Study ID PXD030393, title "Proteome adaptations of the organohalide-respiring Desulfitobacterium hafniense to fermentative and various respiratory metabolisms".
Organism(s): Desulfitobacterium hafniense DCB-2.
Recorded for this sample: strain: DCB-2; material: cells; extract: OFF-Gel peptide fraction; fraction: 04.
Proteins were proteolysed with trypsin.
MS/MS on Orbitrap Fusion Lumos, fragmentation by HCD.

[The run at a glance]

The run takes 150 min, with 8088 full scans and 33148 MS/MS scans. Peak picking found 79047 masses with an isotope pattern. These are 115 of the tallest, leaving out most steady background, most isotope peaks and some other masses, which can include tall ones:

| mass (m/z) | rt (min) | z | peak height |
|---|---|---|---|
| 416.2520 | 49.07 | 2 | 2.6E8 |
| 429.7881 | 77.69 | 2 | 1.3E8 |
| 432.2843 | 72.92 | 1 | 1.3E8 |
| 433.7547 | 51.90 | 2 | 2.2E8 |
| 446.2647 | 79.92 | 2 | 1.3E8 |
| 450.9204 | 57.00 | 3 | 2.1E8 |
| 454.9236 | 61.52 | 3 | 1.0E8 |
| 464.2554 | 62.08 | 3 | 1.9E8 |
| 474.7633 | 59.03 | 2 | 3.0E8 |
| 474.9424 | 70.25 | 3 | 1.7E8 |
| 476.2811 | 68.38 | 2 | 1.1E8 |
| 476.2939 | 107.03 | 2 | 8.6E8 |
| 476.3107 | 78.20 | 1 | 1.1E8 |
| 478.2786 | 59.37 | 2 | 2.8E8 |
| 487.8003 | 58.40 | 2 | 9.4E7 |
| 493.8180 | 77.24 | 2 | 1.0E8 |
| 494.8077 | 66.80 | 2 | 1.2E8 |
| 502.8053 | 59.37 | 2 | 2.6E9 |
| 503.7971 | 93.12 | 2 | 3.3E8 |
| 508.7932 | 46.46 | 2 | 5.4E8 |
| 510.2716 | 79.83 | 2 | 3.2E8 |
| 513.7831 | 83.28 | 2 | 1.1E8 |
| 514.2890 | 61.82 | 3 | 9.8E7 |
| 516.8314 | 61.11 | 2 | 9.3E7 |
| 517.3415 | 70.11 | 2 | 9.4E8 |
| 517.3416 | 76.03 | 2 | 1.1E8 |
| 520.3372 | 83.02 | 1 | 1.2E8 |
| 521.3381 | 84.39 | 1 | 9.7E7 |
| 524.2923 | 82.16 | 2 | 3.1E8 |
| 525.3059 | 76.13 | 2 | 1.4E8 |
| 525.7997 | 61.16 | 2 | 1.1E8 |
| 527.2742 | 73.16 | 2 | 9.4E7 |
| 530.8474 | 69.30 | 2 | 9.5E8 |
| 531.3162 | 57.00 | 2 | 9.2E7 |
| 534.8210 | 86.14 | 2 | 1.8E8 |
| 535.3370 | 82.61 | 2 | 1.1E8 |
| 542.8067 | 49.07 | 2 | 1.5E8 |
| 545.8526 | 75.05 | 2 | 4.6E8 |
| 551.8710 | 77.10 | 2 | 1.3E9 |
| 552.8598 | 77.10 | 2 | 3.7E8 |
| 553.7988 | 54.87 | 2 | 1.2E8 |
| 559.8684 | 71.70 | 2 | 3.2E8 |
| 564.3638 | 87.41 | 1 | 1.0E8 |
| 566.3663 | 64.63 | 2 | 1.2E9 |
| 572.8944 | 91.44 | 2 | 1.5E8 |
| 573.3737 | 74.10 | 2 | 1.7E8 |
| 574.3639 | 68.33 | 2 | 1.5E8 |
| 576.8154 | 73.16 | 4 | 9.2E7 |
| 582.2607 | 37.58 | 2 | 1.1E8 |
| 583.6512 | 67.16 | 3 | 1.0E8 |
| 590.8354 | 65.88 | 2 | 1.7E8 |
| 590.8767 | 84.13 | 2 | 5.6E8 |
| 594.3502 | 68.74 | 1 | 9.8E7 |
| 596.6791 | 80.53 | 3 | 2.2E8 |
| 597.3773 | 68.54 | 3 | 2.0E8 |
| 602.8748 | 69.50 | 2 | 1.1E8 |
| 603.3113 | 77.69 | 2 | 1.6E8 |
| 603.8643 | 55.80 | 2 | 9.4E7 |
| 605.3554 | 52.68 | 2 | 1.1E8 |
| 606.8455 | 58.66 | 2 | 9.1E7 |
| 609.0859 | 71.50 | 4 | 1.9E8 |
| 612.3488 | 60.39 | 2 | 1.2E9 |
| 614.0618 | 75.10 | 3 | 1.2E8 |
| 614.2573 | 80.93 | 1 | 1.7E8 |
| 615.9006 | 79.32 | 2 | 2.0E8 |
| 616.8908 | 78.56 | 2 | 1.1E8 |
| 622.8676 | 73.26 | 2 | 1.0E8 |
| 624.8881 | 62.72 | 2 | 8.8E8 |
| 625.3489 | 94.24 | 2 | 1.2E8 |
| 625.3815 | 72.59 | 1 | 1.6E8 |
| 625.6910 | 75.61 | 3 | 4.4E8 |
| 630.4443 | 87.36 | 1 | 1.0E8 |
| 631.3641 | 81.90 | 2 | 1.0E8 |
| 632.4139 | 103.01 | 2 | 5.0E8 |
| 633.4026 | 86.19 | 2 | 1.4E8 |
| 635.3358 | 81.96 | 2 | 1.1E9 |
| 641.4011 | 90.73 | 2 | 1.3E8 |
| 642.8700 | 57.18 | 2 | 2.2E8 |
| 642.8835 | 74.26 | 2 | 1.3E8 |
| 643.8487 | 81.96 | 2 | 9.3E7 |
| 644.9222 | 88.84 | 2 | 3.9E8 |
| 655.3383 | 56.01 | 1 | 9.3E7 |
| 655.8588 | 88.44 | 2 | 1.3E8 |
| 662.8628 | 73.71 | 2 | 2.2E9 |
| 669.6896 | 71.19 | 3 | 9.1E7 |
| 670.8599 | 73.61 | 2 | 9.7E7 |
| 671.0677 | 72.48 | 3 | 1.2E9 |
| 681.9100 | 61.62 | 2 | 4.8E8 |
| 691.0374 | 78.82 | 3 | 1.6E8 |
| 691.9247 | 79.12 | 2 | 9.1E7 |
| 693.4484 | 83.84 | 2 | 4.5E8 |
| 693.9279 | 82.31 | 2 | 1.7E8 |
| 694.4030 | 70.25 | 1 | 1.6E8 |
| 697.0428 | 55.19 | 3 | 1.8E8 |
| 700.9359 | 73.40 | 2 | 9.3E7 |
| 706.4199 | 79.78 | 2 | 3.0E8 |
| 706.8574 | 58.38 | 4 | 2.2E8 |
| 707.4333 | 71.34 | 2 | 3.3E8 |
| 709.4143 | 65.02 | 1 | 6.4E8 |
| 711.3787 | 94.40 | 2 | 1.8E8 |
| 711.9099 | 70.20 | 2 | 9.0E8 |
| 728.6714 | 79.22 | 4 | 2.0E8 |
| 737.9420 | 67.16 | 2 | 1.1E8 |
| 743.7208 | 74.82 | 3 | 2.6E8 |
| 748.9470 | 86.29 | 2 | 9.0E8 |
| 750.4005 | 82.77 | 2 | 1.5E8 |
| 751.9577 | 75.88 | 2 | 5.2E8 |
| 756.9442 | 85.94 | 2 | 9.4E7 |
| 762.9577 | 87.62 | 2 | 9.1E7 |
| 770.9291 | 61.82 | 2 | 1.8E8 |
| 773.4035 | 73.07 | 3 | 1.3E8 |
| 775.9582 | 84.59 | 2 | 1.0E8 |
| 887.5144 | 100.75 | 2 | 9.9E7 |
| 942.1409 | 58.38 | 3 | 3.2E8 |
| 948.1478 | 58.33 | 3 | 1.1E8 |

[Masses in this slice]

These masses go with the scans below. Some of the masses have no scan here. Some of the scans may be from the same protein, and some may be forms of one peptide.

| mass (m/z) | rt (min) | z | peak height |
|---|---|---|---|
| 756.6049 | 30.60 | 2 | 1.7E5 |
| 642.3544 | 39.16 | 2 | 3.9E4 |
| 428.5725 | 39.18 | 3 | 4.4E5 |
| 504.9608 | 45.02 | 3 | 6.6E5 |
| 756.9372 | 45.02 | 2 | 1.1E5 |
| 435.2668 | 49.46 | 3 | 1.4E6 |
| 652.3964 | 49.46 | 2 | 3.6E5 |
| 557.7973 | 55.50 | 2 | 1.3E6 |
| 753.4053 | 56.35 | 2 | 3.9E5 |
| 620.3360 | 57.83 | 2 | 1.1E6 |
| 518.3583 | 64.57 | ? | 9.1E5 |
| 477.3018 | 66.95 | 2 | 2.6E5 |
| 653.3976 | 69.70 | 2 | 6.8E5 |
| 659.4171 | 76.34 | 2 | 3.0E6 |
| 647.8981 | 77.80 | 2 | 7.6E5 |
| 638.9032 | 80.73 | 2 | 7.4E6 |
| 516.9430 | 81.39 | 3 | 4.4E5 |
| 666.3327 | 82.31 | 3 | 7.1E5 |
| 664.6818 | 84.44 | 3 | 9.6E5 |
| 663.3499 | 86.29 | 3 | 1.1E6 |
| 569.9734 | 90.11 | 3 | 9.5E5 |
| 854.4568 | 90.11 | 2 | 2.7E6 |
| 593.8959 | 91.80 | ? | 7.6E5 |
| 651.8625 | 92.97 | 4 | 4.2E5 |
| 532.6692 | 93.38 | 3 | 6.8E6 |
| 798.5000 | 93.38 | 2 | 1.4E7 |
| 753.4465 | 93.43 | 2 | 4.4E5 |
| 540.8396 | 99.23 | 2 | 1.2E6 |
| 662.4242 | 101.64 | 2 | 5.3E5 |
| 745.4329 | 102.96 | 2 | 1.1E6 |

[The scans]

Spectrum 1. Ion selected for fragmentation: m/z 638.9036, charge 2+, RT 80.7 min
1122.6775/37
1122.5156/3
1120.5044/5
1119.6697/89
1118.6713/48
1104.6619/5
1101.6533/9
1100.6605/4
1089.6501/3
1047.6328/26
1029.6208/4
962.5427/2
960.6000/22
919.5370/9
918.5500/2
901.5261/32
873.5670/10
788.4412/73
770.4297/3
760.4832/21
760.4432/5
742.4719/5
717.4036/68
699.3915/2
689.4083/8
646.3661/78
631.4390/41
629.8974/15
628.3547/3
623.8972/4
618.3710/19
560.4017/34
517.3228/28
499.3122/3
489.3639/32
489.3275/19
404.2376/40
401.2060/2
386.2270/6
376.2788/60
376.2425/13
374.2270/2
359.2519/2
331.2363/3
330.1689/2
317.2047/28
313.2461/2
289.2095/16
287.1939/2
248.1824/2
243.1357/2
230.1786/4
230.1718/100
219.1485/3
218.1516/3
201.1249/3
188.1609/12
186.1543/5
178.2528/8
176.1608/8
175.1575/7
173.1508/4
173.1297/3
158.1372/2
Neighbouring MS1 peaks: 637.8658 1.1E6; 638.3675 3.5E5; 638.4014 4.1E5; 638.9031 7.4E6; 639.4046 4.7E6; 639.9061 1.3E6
Interpretation: (+229.16)-SSLEAALK(+229.16) 99%
Source protein: Outer membrane efflux protein (Dhaf_4479, B8FWI2)
Peak labels:
230.1718  cleaved tag
646.3661  b4
788.4412  b6
717.4036  b5
376.2788  y1
631.4390  y4
404.2376  b2
560.4017  y3
489.3639  y2
901.5261  b7
517.3228  b3
317.2047  b1
960.6000  y7
760.4832  y5
618.3710  a4
489.3275  a3
289.2095  a1
629.8974  prec-H2O++
376.2425  a2
873.5670  y6
689.4083  a5
386.2270  b2-H2O
742.4719  y5-H2O
760.4432  a6
499.3122  b3-H2O
770.4297  b6-H2O
173.1297  int. SL-CO
628.3547  b4-H2O
201.1249  int. SL
401.2060  int. SLEA
699.3915  b5-H2O
330.1689  int. SLE
359.2519  y1-NH3
243.1357  int. LE

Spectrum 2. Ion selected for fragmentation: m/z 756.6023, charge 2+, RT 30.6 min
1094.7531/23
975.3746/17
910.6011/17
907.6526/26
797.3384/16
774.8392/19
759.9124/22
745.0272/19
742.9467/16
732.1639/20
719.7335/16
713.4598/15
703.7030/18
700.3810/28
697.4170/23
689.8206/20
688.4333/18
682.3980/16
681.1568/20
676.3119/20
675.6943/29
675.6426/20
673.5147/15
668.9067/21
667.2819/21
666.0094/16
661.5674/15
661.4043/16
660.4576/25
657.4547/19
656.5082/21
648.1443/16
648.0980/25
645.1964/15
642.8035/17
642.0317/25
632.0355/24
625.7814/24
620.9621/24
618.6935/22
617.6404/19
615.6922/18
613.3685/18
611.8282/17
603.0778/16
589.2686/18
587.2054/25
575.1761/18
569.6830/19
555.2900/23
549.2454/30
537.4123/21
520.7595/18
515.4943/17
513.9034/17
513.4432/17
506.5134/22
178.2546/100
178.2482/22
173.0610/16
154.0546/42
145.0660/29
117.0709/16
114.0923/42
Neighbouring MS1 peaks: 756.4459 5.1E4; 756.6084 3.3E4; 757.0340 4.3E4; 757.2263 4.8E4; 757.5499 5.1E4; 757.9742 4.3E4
Interpretation: none found

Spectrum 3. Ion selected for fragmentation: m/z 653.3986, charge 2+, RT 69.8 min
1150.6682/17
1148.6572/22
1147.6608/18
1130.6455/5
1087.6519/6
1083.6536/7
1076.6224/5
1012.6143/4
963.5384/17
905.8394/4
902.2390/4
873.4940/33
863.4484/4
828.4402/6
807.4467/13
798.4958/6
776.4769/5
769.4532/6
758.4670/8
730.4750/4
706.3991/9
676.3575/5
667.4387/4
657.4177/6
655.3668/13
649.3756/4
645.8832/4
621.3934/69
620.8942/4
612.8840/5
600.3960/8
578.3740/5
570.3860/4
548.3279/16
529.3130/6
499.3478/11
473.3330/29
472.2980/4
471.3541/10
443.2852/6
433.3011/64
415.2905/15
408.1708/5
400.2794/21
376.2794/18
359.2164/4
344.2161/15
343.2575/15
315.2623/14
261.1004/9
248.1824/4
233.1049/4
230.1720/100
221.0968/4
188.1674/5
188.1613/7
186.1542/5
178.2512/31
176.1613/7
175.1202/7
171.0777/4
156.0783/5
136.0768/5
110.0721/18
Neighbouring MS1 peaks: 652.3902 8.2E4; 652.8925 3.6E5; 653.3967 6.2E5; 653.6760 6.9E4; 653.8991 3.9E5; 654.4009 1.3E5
Interpretation: (+229.16)-IGVTGTN(+0.98)GK(+229.16) 99%
Source protein: UDP-N-acetylmuramoylalanine--D-glutamate ligase (murD, B8FT58)
Peak labels:
230.1720  cleaved tag
433.3011  y2
873.4940  b7
400.2794  b2
376.2794  y1
963.5384  y8
548.3279  y3
343.2575  b1
415.2905  y2-H2O
315.2623  a1
807.4467  y6
499.3478  b3
471.3541  a3
706.3991  y5
600.3960  b4
758.4670  b6
657.4177  b5
730.4750  a6
649.3756  y4

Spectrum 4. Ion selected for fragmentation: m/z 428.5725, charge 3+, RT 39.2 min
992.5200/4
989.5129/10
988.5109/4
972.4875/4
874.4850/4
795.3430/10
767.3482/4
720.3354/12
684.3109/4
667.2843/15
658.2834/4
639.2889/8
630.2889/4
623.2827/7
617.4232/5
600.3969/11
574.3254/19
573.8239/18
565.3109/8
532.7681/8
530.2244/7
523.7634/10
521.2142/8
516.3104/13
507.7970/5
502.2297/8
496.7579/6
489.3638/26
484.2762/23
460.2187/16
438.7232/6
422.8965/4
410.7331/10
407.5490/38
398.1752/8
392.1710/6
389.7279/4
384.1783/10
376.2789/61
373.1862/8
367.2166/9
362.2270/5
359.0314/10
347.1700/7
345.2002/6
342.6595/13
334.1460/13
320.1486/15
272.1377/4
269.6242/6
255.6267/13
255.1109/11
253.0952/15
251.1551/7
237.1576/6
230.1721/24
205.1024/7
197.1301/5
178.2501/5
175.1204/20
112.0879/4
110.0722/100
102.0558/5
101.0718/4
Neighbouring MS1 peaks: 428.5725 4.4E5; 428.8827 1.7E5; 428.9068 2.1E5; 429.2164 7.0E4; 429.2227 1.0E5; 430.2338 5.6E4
Interpretation: HDREEQLK(+229.16) 99%
Source protein: Outer membrane efflux protein (Dhaf_4479, B8FWI2)
Peak labels:
110.0722  imm H
376.2789  y1
489.3638  y2
230.1721  cleaved tag
574.3254  y7++ 13C
573.8239  y7++
667.2843  b5
253.0952  b2
334.1460  b5++
516.3104  y6++
600.3969  y3-NH3
795.3430  b6
521.2142  b4-NH3
639.2889  a5
398.1752  b6++
565.3109  y7-NH3++
205.1024  b3++
530.2244  int. DREE
392.1710  b3-NH3
269.6242  b4++
617.4232  y3
102.0558  imm E
507.7970  y6-NH3++
272.1377  int. DR
101.0718  imm Q
112.0879  imm R-NH3
422.8965  prec-NH3+++
767.3482  a6

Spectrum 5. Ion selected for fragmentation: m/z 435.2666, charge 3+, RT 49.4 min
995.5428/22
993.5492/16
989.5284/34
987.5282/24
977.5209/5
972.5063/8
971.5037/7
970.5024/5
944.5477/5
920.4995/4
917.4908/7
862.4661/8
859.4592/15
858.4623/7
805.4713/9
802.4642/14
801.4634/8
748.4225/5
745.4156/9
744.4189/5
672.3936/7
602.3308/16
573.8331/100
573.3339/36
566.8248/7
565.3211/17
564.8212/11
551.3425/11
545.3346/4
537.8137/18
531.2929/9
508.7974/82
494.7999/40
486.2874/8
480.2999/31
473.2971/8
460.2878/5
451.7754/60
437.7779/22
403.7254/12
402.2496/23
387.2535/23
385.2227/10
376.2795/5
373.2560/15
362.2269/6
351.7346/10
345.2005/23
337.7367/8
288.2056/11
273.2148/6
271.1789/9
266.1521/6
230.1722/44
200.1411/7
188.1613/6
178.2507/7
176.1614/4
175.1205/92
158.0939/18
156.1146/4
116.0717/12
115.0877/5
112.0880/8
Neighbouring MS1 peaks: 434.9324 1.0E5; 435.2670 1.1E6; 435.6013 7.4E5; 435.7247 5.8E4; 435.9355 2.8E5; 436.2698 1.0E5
Interpretation: (+229.16)-DK(+229.16)AENIR 99%
Source protein: Cephalosporin hydroxylase (Dhaf_4184, B8FTV0)
Peak labels:
175.1205  y1
508.7974  b5++
451.7754  b4++
230.1722  cleaved tag
480.2999  y6++
345.2005  b1
402.2496  y3
387.2535  b3++
158.0939  y1-NH3
602.3308  y5
288.2056  y2
385.2227  y3-NH3
351.7346  b2++
271.1789  y2-NH3
531.2929  y4
112.0880  imm R-NH3
672.3936  int. K(+229.16)AEN
266.1521  y4++

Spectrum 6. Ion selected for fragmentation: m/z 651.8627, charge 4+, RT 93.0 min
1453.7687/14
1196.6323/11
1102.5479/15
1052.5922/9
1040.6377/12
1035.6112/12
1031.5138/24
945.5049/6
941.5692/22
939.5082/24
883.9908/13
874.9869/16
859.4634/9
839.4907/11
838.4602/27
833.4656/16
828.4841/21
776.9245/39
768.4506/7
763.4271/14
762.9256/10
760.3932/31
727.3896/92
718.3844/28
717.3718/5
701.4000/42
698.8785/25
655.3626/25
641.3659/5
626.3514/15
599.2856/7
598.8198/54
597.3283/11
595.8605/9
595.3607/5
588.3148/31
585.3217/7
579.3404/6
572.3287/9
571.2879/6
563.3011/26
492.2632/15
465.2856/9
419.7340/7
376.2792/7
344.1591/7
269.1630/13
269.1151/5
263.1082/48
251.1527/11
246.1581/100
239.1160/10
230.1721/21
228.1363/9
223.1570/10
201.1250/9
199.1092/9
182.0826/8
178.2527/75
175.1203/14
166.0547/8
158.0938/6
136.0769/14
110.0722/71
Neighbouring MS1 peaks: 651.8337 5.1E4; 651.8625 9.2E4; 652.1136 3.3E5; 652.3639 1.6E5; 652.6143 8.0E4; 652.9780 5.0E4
Interpretation: (+229.16)-QERPQDAAAISGVLTHINLDAR 99%
Source protein: RNAP delta factor (Dhaf_4845, B8FZ88)
Peak labels:
246.1581  y2
727.3896  b12++
110.0722  imm H
598.8198  b9++
701.4000  y6
776.9245  b13++
588.3148  y5
718.3844  b12-H2O++
838.4602  y7
563.3011  b8++
655.3626  b10++
698.8785  b11++
939.5082  y8
230.1721  cleaved tag
874.9869  b15-H2O++
833.4656  b14++
492.2632  b6++
626.3514  b3-NH3
1453.7687  b12
175.1203  y1
883.9908  b15++
251.1527  int. HI
1196.6323  b9
223.1570  int. HI-CO
239.1160  int. TH
201.1250  int. IS
1052.5922  y9
228.1363  int. IN
465.2856  int. LTHI
419.7340  y7++
344.1591  y3-NH3
158.0938  y1-NH3
571.2879  y5-NH3

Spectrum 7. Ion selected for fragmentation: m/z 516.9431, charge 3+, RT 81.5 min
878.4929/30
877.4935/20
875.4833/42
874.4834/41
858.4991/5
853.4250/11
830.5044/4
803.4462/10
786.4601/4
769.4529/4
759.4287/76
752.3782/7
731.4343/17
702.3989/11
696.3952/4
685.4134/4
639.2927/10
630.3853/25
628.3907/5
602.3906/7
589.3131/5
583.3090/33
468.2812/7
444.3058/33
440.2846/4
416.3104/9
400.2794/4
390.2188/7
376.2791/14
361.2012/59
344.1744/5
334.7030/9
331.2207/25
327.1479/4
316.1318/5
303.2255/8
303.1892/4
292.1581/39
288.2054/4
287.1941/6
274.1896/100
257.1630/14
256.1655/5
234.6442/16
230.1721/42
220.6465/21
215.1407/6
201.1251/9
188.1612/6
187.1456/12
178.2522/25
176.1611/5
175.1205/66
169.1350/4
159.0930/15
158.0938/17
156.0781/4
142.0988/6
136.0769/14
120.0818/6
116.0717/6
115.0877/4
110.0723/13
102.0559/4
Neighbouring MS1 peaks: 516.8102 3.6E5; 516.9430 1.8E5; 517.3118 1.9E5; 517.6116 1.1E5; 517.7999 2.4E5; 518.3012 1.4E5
Interpretation: (+229.16)-THDITIYDWR 99%
Source protein: Helicase (Dhaf_1963, B8FR88)
Peak labels:
175.1205  y1
361.2012  y2
230.1721  cleaved tag
292.1581  b3++
583.3090  b3
331.2207  b1
158.0938  y1-NH3
234.6442  b2++
159.0930  imm W
136.0769  imm Y
110.0723  imm H
853.4250  y6
639.2927  y4
303.2255  a1
390.2188  b5-H2O++
468.2812  b2
752.3782  y5
344.1744  y2-NH3
440.2846  a2
696.3952  b4

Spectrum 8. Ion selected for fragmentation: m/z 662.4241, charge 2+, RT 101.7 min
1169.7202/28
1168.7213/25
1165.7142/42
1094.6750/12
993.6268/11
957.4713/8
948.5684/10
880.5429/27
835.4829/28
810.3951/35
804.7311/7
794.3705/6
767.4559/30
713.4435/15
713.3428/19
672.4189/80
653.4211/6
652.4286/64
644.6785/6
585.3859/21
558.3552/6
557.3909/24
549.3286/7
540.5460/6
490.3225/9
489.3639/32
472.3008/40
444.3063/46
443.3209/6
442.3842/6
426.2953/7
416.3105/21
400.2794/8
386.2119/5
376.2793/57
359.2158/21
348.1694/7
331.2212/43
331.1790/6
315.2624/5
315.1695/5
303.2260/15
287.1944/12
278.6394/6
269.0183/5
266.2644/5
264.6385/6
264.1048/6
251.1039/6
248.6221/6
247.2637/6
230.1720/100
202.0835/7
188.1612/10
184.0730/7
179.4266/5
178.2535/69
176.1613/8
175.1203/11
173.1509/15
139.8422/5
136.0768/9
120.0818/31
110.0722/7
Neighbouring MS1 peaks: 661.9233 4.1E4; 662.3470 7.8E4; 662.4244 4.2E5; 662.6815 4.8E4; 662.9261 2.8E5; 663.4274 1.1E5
Interpretation: (+229.16)-TIIDYLK(+229.16) 99%
Source protein: Vitamin B12 dependent methionine synthase activation region (Dhaf_3878, B8FSA6)
Peak labels:
230.1720  cleaved tag
672.4189  b4
652.4286  y3
376.2793  y1
444.3063  b2
331.2212  b1
489.3639  y2
767.4559  y4
835.4829  b5
880.5429  y5
557.3909  b3
416.3105  a2
303.2260  a1
993.6268  y6
948.5684  b6
136.0768  imm Y
426.2953  b2-H2O
653.4211  prec-H2O++

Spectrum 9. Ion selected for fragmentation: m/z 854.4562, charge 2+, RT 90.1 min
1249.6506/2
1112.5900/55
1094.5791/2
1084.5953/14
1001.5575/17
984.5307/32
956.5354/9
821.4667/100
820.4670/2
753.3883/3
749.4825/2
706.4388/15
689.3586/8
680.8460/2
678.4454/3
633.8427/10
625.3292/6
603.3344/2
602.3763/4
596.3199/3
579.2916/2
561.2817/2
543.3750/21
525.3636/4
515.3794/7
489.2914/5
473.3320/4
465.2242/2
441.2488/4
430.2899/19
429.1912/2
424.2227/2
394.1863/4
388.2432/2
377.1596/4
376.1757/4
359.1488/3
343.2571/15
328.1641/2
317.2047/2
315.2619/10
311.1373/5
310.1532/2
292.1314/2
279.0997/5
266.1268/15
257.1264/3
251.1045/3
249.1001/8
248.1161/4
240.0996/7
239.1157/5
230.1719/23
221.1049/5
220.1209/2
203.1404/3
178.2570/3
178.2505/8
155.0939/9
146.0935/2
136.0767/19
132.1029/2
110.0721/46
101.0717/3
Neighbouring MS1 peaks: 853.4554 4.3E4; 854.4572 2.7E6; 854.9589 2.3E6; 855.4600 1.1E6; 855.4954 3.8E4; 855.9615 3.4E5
Interpretation: (+229.16)-ISIYDYQHQQAL 99%
Source protein: Outer membrane efflux protein (Dhaf_4479, B8FWI2)
Peak labels:
821.4667  b5
1112.5900  b7
110.0721  imm H
984.5307  b6
230.1719  cleaved tag
543.3750  b3
136.0767  imm Y
430.2899  b2
266.1268  int. QH
343.2571  b1
706.4388  b4
1084.5953  a7
315.2619  a1
956.5354  a6
689.3586  b9++
515.3794  a3
625.3292  b8++
279.0997  int. YD
441.2488  y4-H2O
394.1863  int. QHQ
525.3636  b3-H2O
101.0717  imm Q
596.3199  y5
257.1264  int. QQ
251.1045  int. YD-CO
203.1404  y2
678.4454  a4
753.3883  b10++
1094.5791  b7-H2O
132.1029  y1
680.8460  b9-NH3++
429.1912  int. YQH
579.2916  y5-NH3
465.2242  int. HQQA
292.1314  int. YQ
328.1641  int. QQA
1249.6506  b8

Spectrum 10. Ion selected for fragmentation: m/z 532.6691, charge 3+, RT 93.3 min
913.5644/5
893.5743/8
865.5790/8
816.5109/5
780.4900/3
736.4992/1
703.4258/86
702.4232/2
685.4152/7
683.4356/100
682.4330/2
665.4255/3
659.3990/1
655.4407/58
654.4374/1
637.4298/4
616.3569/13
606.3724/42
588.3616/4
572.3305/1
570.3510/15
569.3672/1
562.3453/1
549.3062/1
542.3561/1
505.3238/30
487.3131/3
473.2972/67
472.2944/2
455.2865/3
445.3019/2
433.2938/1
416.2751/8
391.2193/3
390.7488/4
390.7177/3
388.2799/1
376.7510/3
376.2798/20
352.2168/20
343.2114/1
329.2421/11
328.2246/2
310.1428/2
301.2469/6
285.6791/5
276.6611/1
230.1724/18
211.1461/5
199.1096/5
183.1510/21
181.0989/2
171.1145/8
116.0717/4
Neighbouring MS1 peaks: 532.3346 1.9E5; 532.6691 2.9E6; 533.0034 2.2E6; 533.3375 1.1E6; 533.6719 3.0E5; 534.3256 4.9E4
Interpretation: (+229.16)-VSGPIPLPTEK(+229.16) 99%
Source protein: Small ribosomal subunit protein uS10 (rpsJ, B8G1W5)
Peak labels:
683.4356  b5
703.4258  y4
473.2972  b3
655.4407  a5
606.3724  y3
505.3238  y2
183.1510  int. PI-CO
352.2168  y4++
376.2798  y1
230.1724  cleaved tag
570.3510  b4
329.2421  b1
416.2751  b2
865.5790  a7
893.5743  b7
171.1145  int. PT-CO
685.4152  y4-H2O
301.2469  a1
199.1096  int. PT
913.5644  y6
816.5109  y5
211.1461  int. PI
588.3616  y3-H2O
455.2865  b3-H2O
780.4900  b6
665.4255  b5-H2O
487.3131  y2-H2O
445.3019  a3
181.0989  int. PT-H2O
343.2114  y4-H2O++
542.3561  a4
388.2799  a2

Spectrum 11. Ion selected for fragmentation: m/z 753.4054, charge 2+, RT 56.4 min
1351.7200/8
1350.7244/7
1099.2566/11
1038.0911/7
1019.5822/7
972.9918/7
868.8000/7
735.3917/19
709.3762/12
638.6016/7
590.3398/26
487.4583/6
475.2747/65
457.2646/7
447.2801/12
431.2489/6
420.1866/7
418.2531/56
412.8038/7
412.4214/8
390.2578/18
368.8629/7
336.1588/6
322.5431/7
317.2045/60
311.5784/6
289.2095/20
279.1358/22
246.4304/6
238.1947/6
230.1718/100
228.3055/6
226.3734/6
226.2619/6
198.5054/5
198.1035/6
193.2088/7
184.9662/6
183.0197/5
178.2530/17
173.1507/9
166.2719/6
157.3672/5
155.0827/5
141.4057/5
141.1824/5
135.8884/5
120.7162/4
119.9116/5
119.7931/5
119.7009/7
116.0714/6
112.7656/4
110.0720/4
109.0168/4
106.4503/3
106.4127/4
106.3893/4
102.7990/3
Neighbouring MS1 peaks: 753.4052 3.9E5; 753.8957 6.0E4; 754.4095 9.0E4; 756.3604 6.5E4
Interpretation: none found

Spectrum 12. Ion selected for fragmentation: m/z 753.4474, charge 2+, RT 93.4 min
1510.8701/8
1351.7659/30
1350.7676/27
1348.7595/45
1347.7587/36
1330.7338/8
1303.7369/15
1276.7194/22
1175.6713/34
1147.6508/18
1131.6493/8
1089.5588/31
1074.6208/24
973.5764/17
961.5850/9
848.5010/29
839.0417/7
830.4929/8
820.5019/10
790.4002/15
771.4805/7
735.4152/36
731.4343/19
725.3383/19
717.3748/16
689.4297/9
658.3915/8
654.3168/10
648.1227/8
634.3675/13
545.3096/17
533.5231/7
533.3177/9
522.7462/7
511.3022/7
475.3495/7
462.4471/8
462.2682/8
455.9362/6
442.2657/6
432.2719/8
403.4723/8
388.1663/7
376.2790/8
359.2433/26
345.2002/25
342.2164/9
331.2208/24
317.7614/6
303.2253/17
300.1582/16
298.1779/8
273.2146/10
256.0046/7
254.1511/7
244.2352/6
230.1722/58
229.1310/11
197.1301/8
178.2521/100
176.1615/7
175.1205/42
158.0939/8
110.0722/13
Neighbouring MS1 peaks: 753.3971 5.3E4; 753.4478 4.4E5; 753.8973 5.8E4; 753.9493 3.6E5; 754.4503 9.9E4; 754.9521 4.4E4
Interpretation: (+229.16)-TTTTTLIGELAR 99%
Source protein: UDP-N-acetylmuramoylalanine--D-glutamate ligase (murD, B8FT58)
Peak labels:
230.1722  cleaved tag
175.1205  y1
735.4152  b5
1175.6713  y11
848.5010  b6
359.2433  y3
331.2208  b1
1074.6208  y10
1147.6508  b9
545.3096  y5
973.5764  y9
303.2253  a1
300.1582  int. IGE
634.3675  b4
229.1310  y2-NH3
820.5019  a6
961.5850  b7
533.3177  b3
342.2164  y3-NH3
158.0939  y1-NH3
432.2719  b2
830.4929  b6-H2O
658.3915  y6
771.4805  y7

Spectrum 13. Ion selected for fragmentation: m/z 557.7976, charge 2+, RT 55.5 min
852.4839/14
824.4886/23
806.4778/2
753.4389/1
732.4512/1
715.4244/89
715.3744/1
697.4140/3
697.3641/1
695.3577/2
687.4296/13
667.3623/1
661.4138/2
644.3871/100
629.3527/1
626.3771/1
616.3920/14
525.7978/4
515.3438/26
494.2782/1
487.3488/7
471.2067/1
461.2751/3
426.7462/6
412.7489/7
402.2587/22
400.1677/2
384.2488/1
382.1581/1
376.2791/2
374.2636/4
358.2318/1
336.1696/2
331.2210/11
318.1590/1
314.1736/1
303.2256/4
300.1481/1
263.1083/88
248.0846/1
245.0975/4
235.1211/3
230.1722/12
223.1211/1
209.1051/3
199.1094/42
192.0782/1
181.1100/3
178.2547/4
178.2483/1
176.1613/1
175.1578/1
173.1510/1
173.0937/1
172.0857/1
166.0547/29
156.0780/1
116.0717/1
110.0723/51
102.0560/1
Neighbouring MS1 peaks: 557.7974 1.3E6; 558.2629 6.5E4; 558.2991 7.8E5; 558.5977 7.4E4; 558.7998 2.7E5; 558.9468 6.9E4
Interpretation: (+229.16)-TALEAHPM(+15.99) 95%
Source protein: Cephalosporin hydroxylase (Dhaf_4184, B8FTV0)
Peak labels:
644.3871  b4
715.4244  b5
263.1083  y2
110.0723  imm H
199.1094  y2-CH4SO
166.0547  y1
515.3438  b3
824.4886  a6
402.2587  b2
852.4839  b6
616.3920  a4
687.4296  a5
230.1722  cleaved tag
331.2210  b1
487.3488  a3
426.7462  b6++
245.0975  y2-H2O
525.7978  prec-CH4SO++
374.2636  a2
303.2256  a1
181.1100  int. AH-CO
235.1211  int. HP
697.4140  b5-H2O
209.1051  int. AH
400.1677  y3
336.1696  y3-CH4SO
626.3771  b4-H2O
382.1581  y3-H2O
384.2488  b2-H2O
471.2067  y4
314.1736  int. ALE
102.0560  imm E

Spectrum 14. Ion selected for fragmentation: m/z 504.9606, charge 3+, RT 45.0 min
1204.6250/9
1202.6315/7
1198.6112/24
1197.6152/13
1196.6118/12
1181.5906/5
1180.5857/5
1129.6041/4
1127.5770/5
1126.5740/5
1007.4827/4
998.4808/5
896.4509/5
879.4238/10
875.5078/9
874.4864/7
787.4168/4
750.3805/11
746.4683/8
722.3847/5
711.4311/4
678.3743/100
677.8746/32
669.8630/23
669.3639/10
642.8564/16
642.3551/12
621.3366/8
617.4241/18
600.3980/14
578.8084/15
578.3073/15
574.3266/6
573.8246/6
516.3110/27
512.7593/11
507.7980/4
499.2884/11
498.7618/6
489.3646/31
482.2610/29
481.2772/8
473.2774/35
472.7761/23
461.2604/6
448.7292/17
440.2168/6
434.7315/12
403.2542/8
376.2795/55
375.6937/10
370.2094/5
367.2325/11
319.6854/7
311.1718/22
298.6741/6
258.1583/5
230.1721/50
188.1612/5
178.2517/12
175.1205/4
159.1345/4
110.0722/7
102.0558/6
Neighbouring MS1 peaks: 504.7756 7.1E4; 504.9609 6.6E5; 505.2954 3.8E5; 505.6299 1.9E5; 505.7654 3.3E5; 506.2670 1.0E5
Compared with scan 4, this peptide measures about 229.16 Da heavier. Recurring here: scan 4's y1, y2, y3, y6++ and y7++. Moved by the same mass, divided by the ion's charge: that scan's b2 to 482.2610, b3++ to 319.6854, b5 to 896.4509, b5++ to 448.7292, b6++ to 512.7593.
Interpretation: (+229.16)-HDREEQLK(+229.16) 99%
Source protein: Outer membrane efflux protein (Dhaf_4479, B8FWI2)
Peak labels:
376.2795  y1
230.1721  cleaved tag
489.3646  y2
482.2610  b2
516.3110  y6++
311.1718  b3-NH3++
617.4241  y3
448.7292  b5++
600.3980  y3-NH3
512.7593  b6++
367.2325  b1
499.2884  prec-NH3+++
750.3805  b4-NH3
375.6937  b4-NH3++
879.4238  b5-NH3
875.5078  y5
621.3366  b3-NH3
746.4683  y4
110.0722  imm H
319.6854  b3++
102.0558  imm E
574.3266  y7++ 13C
440.2168  b5-NH3++
573.8246  y7++
896.4509  b5
1007.4827  b6-NH3
507.7980  y6-NH3++

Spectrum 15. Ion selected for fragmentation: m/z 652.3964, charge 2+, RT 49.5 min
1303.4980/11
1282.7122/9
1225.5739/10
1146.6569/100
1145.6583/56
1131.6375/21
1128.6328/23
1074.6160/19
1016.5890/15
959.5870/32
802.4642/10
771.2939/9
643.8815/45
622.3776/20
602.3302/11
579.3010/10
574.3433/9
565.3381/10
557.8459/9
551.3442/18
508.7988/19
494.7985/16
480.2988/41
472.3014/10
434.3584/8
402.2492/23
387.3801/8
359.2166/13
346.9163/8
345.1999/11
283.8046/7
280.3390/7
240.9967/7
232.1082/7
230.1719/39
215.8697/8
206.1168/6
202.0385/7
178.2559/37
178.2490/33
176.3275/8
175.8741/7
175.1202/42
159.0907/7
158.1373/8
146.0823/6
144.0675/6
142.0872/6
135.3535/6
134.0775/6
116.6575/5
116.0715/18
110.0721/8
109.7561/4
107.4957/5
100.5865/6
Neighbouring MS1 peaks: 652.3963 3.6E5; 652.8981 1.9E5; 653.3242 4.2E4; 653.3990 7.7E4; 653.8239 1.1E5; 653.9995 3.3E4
The same neutral mass as scan 5, in a different charge state and at about the same time. Shared peaks include that scan's b1, b5++, y1, y3, y5 and y6++.
Interpretation: (+229.16)-DK(+229.16)AENIR 85%; alternatively other 15%
Source protein: Cephalosporin hydroxylase (Dhaf_4184, B8FTV0)
Peak labels:
643.8815  prec-NH3++
175.1202  y1
480.2988  y6++
230.1719  cleaved tag
959.5870  y6
402.2492  y3
508.7988  b5++
1016.5890  b5
345.1999  b1
602.3302  y5
565.3381  b6++

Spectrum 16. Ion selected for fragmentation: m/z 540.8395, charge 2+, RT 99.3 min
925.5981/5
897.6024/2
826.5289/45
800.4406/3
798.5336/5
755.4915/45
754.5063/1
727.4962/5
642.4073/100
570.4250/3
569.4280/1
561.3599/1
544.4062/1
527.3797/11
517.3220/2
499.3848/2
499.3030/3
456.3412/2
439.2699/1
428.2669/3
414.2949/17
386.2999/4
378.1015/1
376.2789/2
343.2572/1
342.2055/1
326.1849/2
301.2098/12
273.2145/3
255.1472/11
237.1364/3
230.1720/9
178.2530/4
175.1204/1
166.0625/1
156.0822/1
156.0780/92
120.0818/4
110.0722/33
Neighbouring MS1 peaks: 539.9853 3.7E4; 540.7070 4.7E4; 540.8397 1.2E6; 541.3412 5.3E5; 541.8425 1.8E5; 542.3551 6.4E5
Interpretation: (+229.16)-ALLDLAVH 99%
Source protein: Transcriptional regulator, BadM/Rrf2 family (Dhaf_1145, B8G0Y9)
Peak labels:
642.4073  b4
156.0780  y1
826.5289  b6
755.4915  b5
110.0722  imm H
414.2949  b2
301.2098  b1
527.3797  b3
255.1472  y2
230.1720  cleaved tag
727.4962  a5
925.5981  b7
798.5336  a6
386.2999  a2
273.2145  a1
237.1364  y2-H2O
499.3848  a3
897.6024  a7
326.1849  y3
342.2055  int. LLD
439.2699  y4

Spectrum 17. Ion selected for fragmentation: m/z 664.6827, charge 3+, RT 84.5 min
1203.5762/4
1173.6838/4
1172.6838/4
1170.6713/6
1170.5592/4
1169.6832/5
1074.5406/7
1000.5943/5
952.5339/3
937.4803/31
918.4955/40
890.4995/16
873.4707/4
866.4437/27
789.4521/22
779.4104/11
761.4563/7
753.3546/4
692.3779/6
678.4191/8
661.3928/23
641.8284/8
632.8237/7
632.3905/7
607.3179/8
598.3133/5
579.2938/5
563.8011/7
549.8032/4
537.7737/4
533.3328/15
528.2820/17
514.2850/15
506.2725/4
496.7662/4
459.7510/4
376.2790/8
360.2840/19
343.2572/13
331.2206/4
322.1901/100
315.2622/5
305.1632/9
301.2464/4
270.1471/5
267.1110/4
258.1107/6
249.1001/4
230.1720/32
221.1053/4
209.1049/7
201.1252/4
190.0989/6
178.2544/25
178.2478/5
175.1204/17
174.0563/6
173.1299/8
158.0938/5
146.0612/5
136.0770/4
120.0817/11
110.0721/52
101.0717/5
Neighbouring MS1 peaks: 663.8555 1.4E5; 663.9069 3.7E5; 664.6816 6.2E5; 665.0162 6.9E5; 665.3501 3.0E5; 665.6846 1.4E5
Interpretation: (+229.16)-LW(+3.99)QQEHASSLAADFR 90%
Source protein: Putative formate dehydrogenase formation protein FdhE (Dhaf_4268, B8FUK3)
Peak labels:
322.1901  y2
110.0721  imm H
918.4955  b5
230.1720  cleaved tag
937.4803  y9
866.4437  y8
661.3928  b3
789.4521  b4
175.1204  y1
528.2820  b6++
890.4995  a5
533.3328  b2
343.2572  b1
779.4104  y7
120.0817  imm F
305.1632  y2-NH3
641.8284  b9-H2O++
173.1299  int. SL-CO
607.3179  b8++
1074.5406  y10
761.4563  a4
563.8011  b7++
209.1049  int. HA
258.1107  int. QE
692.3779  y6
579.2938  y5
315.2622  a1
158.0938  y1-NH3
598.3133  b8-H2O++
101.0717  imm Q
537.7737  y10++
1203.5762  y11
201.1252  int. SL
267.1110  int. EH
249.1001  int. EH-H2O

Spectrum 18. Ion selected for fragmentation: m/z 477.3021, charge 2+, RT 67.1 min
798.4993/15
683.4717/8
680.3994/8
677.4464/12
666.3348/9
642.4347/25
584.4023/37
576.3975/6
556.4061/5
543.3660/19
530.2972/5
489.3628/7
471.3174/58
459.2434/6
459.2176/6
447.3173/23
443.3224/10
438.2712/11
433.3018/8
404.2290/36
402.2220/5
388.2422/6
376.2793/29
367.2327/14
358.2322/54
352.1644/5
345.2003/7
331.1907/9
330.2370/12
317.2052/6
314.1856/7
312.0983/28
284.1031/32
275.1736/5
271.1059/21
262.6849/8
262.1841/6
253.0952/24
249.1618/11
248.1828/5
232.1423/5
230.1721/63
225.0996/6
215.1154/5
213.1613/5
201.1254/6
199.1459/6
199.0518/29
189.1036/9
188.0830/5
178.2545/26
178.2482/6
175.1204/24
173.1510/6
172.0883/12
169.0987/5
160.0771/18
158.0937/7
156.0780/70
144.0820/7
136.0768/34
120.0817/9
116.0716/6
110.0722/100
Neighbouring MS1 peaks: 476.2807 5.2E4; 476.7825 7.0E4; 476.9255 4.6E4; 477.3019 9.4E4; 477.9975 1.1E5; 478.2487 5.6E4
Interpretation: no reliable match

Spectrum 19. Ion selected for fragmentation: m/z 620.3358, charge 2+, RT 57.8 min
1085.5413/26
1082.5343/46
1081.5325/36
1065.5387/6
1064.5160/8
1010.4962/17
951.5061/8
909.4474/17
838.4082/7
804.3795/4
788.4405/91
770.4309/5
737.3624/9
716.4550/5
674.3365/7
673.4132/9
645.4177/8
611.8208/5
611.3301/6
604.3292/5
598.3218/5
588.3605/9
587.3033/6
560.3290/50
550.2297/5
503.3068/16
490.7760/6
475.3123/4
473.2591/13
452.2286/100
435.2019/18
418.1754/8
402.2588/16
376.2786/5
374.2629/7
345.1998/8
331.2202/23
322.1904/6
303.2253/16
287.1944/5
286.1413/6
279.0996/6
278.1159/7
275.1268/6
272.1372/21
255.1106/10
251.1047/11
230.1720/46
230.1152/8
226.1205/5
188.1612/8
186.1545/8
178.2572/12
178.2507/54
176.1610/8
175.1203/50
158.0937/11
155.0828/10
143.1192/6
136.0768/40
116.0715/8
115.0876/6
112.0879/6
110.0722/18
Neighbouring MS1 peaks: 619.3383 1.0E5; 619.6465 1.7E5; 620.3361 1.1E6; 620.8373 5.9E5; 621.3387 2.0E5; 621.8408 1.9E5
Interpretation: (+229.16)-TATGIDYNR 99%
Source protein: DNA repair protein RadA (radA, B8G1T4)
Peak labels:
452.2286  y3
788.4405  b6
175.1203  y1
560.3290  b4
230.1720  cleaved tag
136.0768  imm Y
331.2202  b1
272.1372  y2-NH3
435.2019  y3-NH3
909.4474  y8
303.2253  a1
503.3068  b3
402.2588  b2
251.1047  int. DY-CO
158.0937  y1-NH3
673.4132  b5
737.3624  y6
645.4177  a5
951.5061  b7
230.1152  int. ATG
374.2629  a2
838.4082  y7
278.1159  int. YN
112.0879  imm R-NH3
279.0996  int. DY
275.1268  y4-H2O++
611.3301  prec-H2O++
286.1413  int. GID
611.8208  prec-NH3++
550.2297  y4-NH3
770.4309  b6-H2O
475.3123  a3

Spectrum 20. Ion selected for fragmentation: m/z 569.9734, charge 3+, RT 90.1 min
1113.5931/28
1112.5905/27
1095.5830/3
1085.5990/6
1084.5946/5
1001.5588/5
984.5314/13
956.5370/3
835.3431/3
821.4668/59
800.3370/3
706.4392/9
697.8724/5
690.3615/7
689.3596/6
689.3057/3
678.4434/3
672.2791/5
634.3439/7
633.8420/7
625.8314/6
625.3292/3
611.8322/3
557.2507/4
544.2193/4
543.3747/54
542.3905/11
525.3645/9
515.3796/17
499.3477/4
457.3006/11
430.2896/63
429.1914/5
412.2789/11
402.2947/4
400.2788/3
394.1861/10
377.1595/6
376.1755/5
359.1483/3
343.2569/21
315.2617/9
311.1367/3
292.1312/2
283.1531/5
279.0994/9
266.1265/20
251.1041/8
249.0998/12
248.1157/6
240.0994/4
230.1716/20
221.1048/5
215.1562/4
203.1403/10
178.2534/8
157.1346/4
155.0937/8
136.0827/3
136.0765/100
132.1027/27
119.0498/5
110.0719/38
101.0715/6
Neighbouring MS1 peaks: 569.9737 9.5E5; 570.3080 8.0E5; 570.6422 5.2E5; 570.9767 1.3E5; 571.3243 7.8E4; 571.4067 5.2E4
The same neutral mass as scan 9, at another charge and at about the same time. The peaks in common include scan 9's b4, b5, b6, b7, b8++, b9++, y1 and y2.
Interpretation: (+229.16)-ISIYDYQHQQAL 99%
Source protein: Outer membrane efflux protein (Dhaf_4479, B8FWI2)
Peak labels:
136.0765  imm Y
430.2896  b2
821.4668  b5
543.3747  b3
110.0719  imm H
1113.5931  b7 13C
1112.5905  b7
132.1027  y1
343.2569  b1
230.1716  cleaved tag
266.1265  int. QH
515.3796  a3
984.5314  b6
412.2789  b2-H2O
203.1403  y2
394.1861  int. QHQ
706.4392  b4
525.3645  b3-H2O
315.2617  a1
279.0994  int. YD
251.1041  int. YD-CO
689.3596  b9++
101.0715  imm Q
1085.5990  a7 13C
1084.5946  a7
429.1914  int. YQH
557.2507  int. YQHQ
544.2193  int. DYQH
402.2947  a2
625.3292  b8++
678.4434  a4
956.5370  a6
292.1312  int. YQ

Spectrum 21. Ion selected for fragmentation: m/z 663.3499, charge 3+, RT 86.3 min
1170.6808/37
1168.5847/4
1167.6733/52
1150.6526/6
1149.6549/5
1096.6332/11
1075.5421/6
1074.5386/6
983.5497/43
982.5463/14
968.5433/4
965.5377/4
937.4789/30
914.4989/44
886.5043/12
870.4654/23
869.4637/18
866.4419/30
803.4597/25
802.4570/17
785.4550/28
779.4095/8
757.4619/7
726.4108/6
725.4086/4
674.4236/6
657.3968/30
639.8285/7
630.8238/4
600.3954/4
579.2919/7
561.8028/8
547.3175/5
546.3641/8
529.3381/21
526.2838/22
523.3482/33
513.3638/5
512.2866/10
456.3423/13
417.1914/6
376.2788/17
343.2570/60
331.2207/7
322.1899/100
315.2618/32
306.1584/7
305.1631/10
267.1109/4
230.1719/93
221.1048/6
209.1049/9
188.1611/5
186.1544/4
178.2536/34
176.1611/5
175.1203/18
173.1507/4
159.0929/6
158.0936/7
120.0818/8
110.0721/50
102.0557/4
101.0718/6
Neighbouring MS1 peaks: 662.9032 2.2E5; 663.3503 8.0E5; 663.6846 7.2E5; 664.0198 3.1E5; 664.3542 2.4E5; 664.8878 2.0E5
Against scan 17, this peptide measures about 4.00 Da lighter. Shared peaks include that scan's b1, y1, y2, y5, y7, y8, y9 and y10. Moved by the same mass, divided by the ion's charge: that scan's b2 to 529.3381, b3 to 657.3968, b4 to 785.4550, b5 to 914.4989, b6++ to 526.2838.
Interpretation: (+229.16)-LWQQEHASSLAADFR 99%
Source protein: Putative formate dehydrogenase formation protein FdhE (Dhaf_4268, B8FUK3)
Peak labels:
322.1899  y2
230.1719  cleaved tag
343.2570  b1
110.0721  imm H
914.4989  b5
315.2618  a1
866.4419  y8
937.4789  y9
657.3968  b3
785.4550  b4
526.2838  b6++
529.3381  b2
175.1203  y1
886.5043  a5
305.1631  y2-NH3
209.1049  int. HA
561.8028  b7++
120.0818  imm F
779.4095  y7
757.4619  a4
158.0936  y1-NH3
579.2919  y5
639.8285  b9-H2O++
1075.5421  y10 13C
1074.5386  y10
159.0929  imm W
101.0718  imm Q
102.0557  imm E
267.1109  int. EH

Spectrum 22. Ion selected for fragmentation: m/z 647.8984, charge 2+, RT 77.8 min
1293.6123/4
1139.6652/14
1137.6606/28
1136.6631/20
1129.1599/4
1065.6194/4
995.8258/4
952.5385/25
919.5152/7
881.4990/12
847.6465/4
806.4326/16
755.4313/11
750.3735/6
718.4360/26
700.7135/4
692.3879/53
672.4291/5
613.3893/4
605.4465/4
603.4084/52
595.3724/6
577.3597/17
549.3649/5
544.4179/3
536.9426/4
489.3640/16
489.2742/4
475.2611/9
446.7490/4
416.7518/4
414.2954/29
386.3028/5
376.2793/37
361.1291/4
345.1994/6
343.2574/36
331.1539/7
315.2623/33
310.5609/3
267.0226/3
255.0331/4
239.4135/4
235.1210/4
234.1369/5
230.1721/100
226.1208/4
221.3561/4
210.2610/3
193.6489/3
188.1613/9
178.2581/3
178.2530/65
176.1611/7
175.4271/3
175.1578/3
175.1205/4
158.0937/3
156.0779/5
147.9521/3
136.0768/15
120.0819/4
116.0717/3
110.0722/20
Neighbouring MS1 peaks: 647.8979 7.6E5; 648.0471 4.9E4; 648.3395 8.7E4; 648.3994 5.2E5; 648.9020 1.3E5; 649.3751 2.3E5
Interpretation: (+229.16)-IAYN(+0.98)NLK(+229.16) 99%
Source protein: Outer membrane efflux protein (Dhaf_4479, B8FWI2)
Peak labels:
230.1721  cleaved tag
692.3879  b4
603.4084  y3
376.2793  y1
343.2574  b1
315.2623  a1
414.2954  b2
718.4360  y4
952.5385  y6
577.3597  b3
806.4326  b5
489.3640  y2
136.0768  imm Y
881.4990  y5
919.5152  b6
549.3649  a3
386.3028  a2

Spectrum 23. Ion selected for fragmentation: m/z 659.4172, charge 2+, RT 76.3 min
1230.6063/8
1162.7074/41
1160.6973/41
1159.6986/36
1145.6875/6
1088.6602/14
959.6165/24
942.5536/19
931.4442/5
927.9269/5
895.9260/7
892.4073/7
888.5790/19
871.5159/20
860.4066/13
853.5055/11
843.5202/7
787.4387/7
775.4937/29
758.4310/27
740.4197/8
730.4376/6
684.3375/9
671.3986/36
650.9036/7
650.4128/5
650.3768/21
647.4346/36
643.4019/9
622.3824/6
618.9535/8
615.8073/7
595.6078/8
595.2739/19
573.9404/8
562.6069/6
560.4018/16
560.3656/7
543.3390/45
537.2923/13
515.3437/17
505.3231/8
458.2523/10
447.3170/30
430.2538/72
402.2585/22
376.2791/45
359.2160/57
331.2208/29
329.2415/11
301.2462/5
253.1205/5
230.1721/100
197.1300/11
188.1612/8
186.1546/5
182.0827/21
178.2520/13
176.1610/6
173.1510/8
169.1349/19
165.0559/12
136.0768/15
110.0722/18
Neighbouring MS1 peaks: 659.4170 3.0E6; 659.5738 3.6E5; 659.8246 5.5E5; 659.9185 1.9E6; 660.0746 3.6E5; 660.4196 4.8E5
Interpretation: (+229.16)-EAIQSLAK(+229.16) 99%
Source protein: Polysulphide reductase NrfD (Dhaf_0260, B8G0Q9)
Peak labels:
230.1721  cleaved tag
430.2538  b2
359.2160  b1
543.3390  b3
376.2791  y1
647.4346  y4
671.3986  b4
447.3170  y2
331.2208  a1
775.4937  y5
758.4310  b5
959.6165  y7
402.2585  a2
871.5159  b6
942.5536  b7
888.5790  y6
515.3437  a3
560.4018  y3
853.5055  b6-H2O
643.4019  a4
740.4197  b5-H2O
843.5202  a6
650.9036  prec-NH3++
730.4376  a5
650.4128  prec-H2O++

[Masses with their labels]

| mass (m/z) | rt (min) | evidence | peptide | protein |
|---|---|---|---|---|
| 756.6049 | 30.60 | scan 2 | unassigned | - |
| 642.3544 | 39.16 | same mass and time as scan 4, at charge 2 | HDREEQLK(+229.16) | Outer membrane efflux protein (B8FWI2) |
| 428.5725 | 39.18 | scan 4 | HDREEQLK(+229.16) | Outer membrane efflux protein (B8FWI2) |
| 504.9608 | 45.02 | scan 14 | (+229.16)-HDREEQLK(+229.16) | Outer membrane efflux protein (B8FWI2) |
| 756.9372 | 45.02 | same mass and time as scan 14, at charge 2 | (+229.16)-HDREEQLK(+229.16) | Outer membrane efflux protein (B8FWI2) |
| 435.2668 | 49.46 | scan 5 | (+229.16)-DK(+229.16)AENIR | Cephalosporin hydroxylase (B8FTV0) |
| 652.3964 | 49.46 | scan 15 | (+229.16)-DK(+229.16)AENIR | Cephalosporin hydroxylase (B8FTV0) |
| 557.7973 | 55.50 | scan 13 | (+229.16)-TALEAHPM(+15.99) | Cephalosporin hydroxylase (B8FTV0) |
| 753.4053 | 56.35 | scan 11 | unassigned | - |
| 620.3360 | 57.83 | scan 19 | (+229.16)-TATGIDYNR | radA |
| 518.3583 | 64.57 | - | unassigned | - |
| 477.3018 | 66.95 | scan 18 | unassigned | - |
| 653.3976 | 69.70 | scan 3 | (+229.16)-IGVTGTN(+0.98)GK(+229.16) | murD |
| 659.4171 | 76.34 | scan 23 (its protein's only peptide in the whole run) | (+229.16)-EAIQSLAK(+229.16) | Polysulphide reductase NrfD (B8G0Q9) (rests on one peptide) |
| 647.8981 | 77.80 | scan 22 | (+229.16)-IAYN(+0.98)NLK(+229.16) | Outer membrane efflux protein (B8FWI2) |
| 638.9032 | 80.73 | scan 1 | (+229.16)-SSLEAALK(+229.16) | Outer membrane efflux protein (B8FWI2) |
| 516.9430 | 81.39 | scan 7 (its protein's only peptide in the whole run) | (+229.16)-THDITIYDWR | Helicase (B8FR88) (rests on one peptide) |
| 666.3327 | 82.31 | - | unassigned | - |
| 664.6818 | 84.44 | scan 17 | (+229.16)-LW(+3.99)QQEHASSLAADFR | Putative formate dehydrogenase formation protein FdhE (B8FUK3) |
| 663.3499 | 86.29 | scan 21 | (+229.16)-LWQQEHASSLAADFR | Putative formate dehydrogenase formation protein FdhE (B8FUK3) |
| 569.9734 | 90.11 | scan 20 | (+229.16)-ISIYDYQHQQAL | Outer membrane efflux protein (B8FWI2) |
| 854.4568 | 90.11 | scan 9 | (+229.16)-ISIYDYQHQQAL | Outer membrane efflux protein (B8FWI2) |
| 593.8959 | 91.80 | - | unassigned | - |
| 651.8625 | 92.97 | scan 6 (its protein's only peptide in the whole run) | (+229.16)-QERPQDAAAISGVLTHINLDAR | RNAP delta factor (B8FZ88) (rests on one peptide) |
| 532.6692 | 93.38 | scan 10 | (+229.16)-VSGPIPLPTEK(+229.16) | rpsJ |
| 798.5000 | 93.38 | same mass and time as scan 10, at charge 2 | (+229.16)-VSGPIPLPTEK(+229.16) | rpsJ |
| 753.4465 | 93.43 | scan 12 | (+229.16)-TTTTTLIGELAR | murD |
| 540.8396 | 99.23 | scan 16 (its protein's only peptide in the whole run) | (+229.16)-ALLDLAVH | Transcriptional regulator, BadM/Rrf2 family (B8G0Y9) (rests on one peptide) |
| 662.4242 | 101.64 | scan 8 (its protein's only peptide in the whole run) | (+229.16)-TIIDYLK(+229.16) | Vitamin B12 dependent methionine synthase activation region (B8FSA6) (rests on one peptide) |
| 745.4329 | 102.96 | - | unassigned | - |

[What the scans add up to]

- Scans 1, 4, 9, 14, 20 and 22: 4 peptides of Outer membrane efflux protein (Dhaf_4479, B8FWI2). These scans cover residues 90-101, 135-142, 201-208 and 316-322 of its 395 residues.
- Scans 3 and 12: 2 peptides of UDP-N-acetylmuramoylalanine--D-glutamate ligase (murD, B8FT58). These scans cover residues 110-130 of its 454 residues.
- Scans 5, 13 and 15: 2 peptides of Cephalosporin hydroxylase (Dhaf_4184, B8FTV0). These scans cover residues 11-17 and 120-127 of its 250 residues.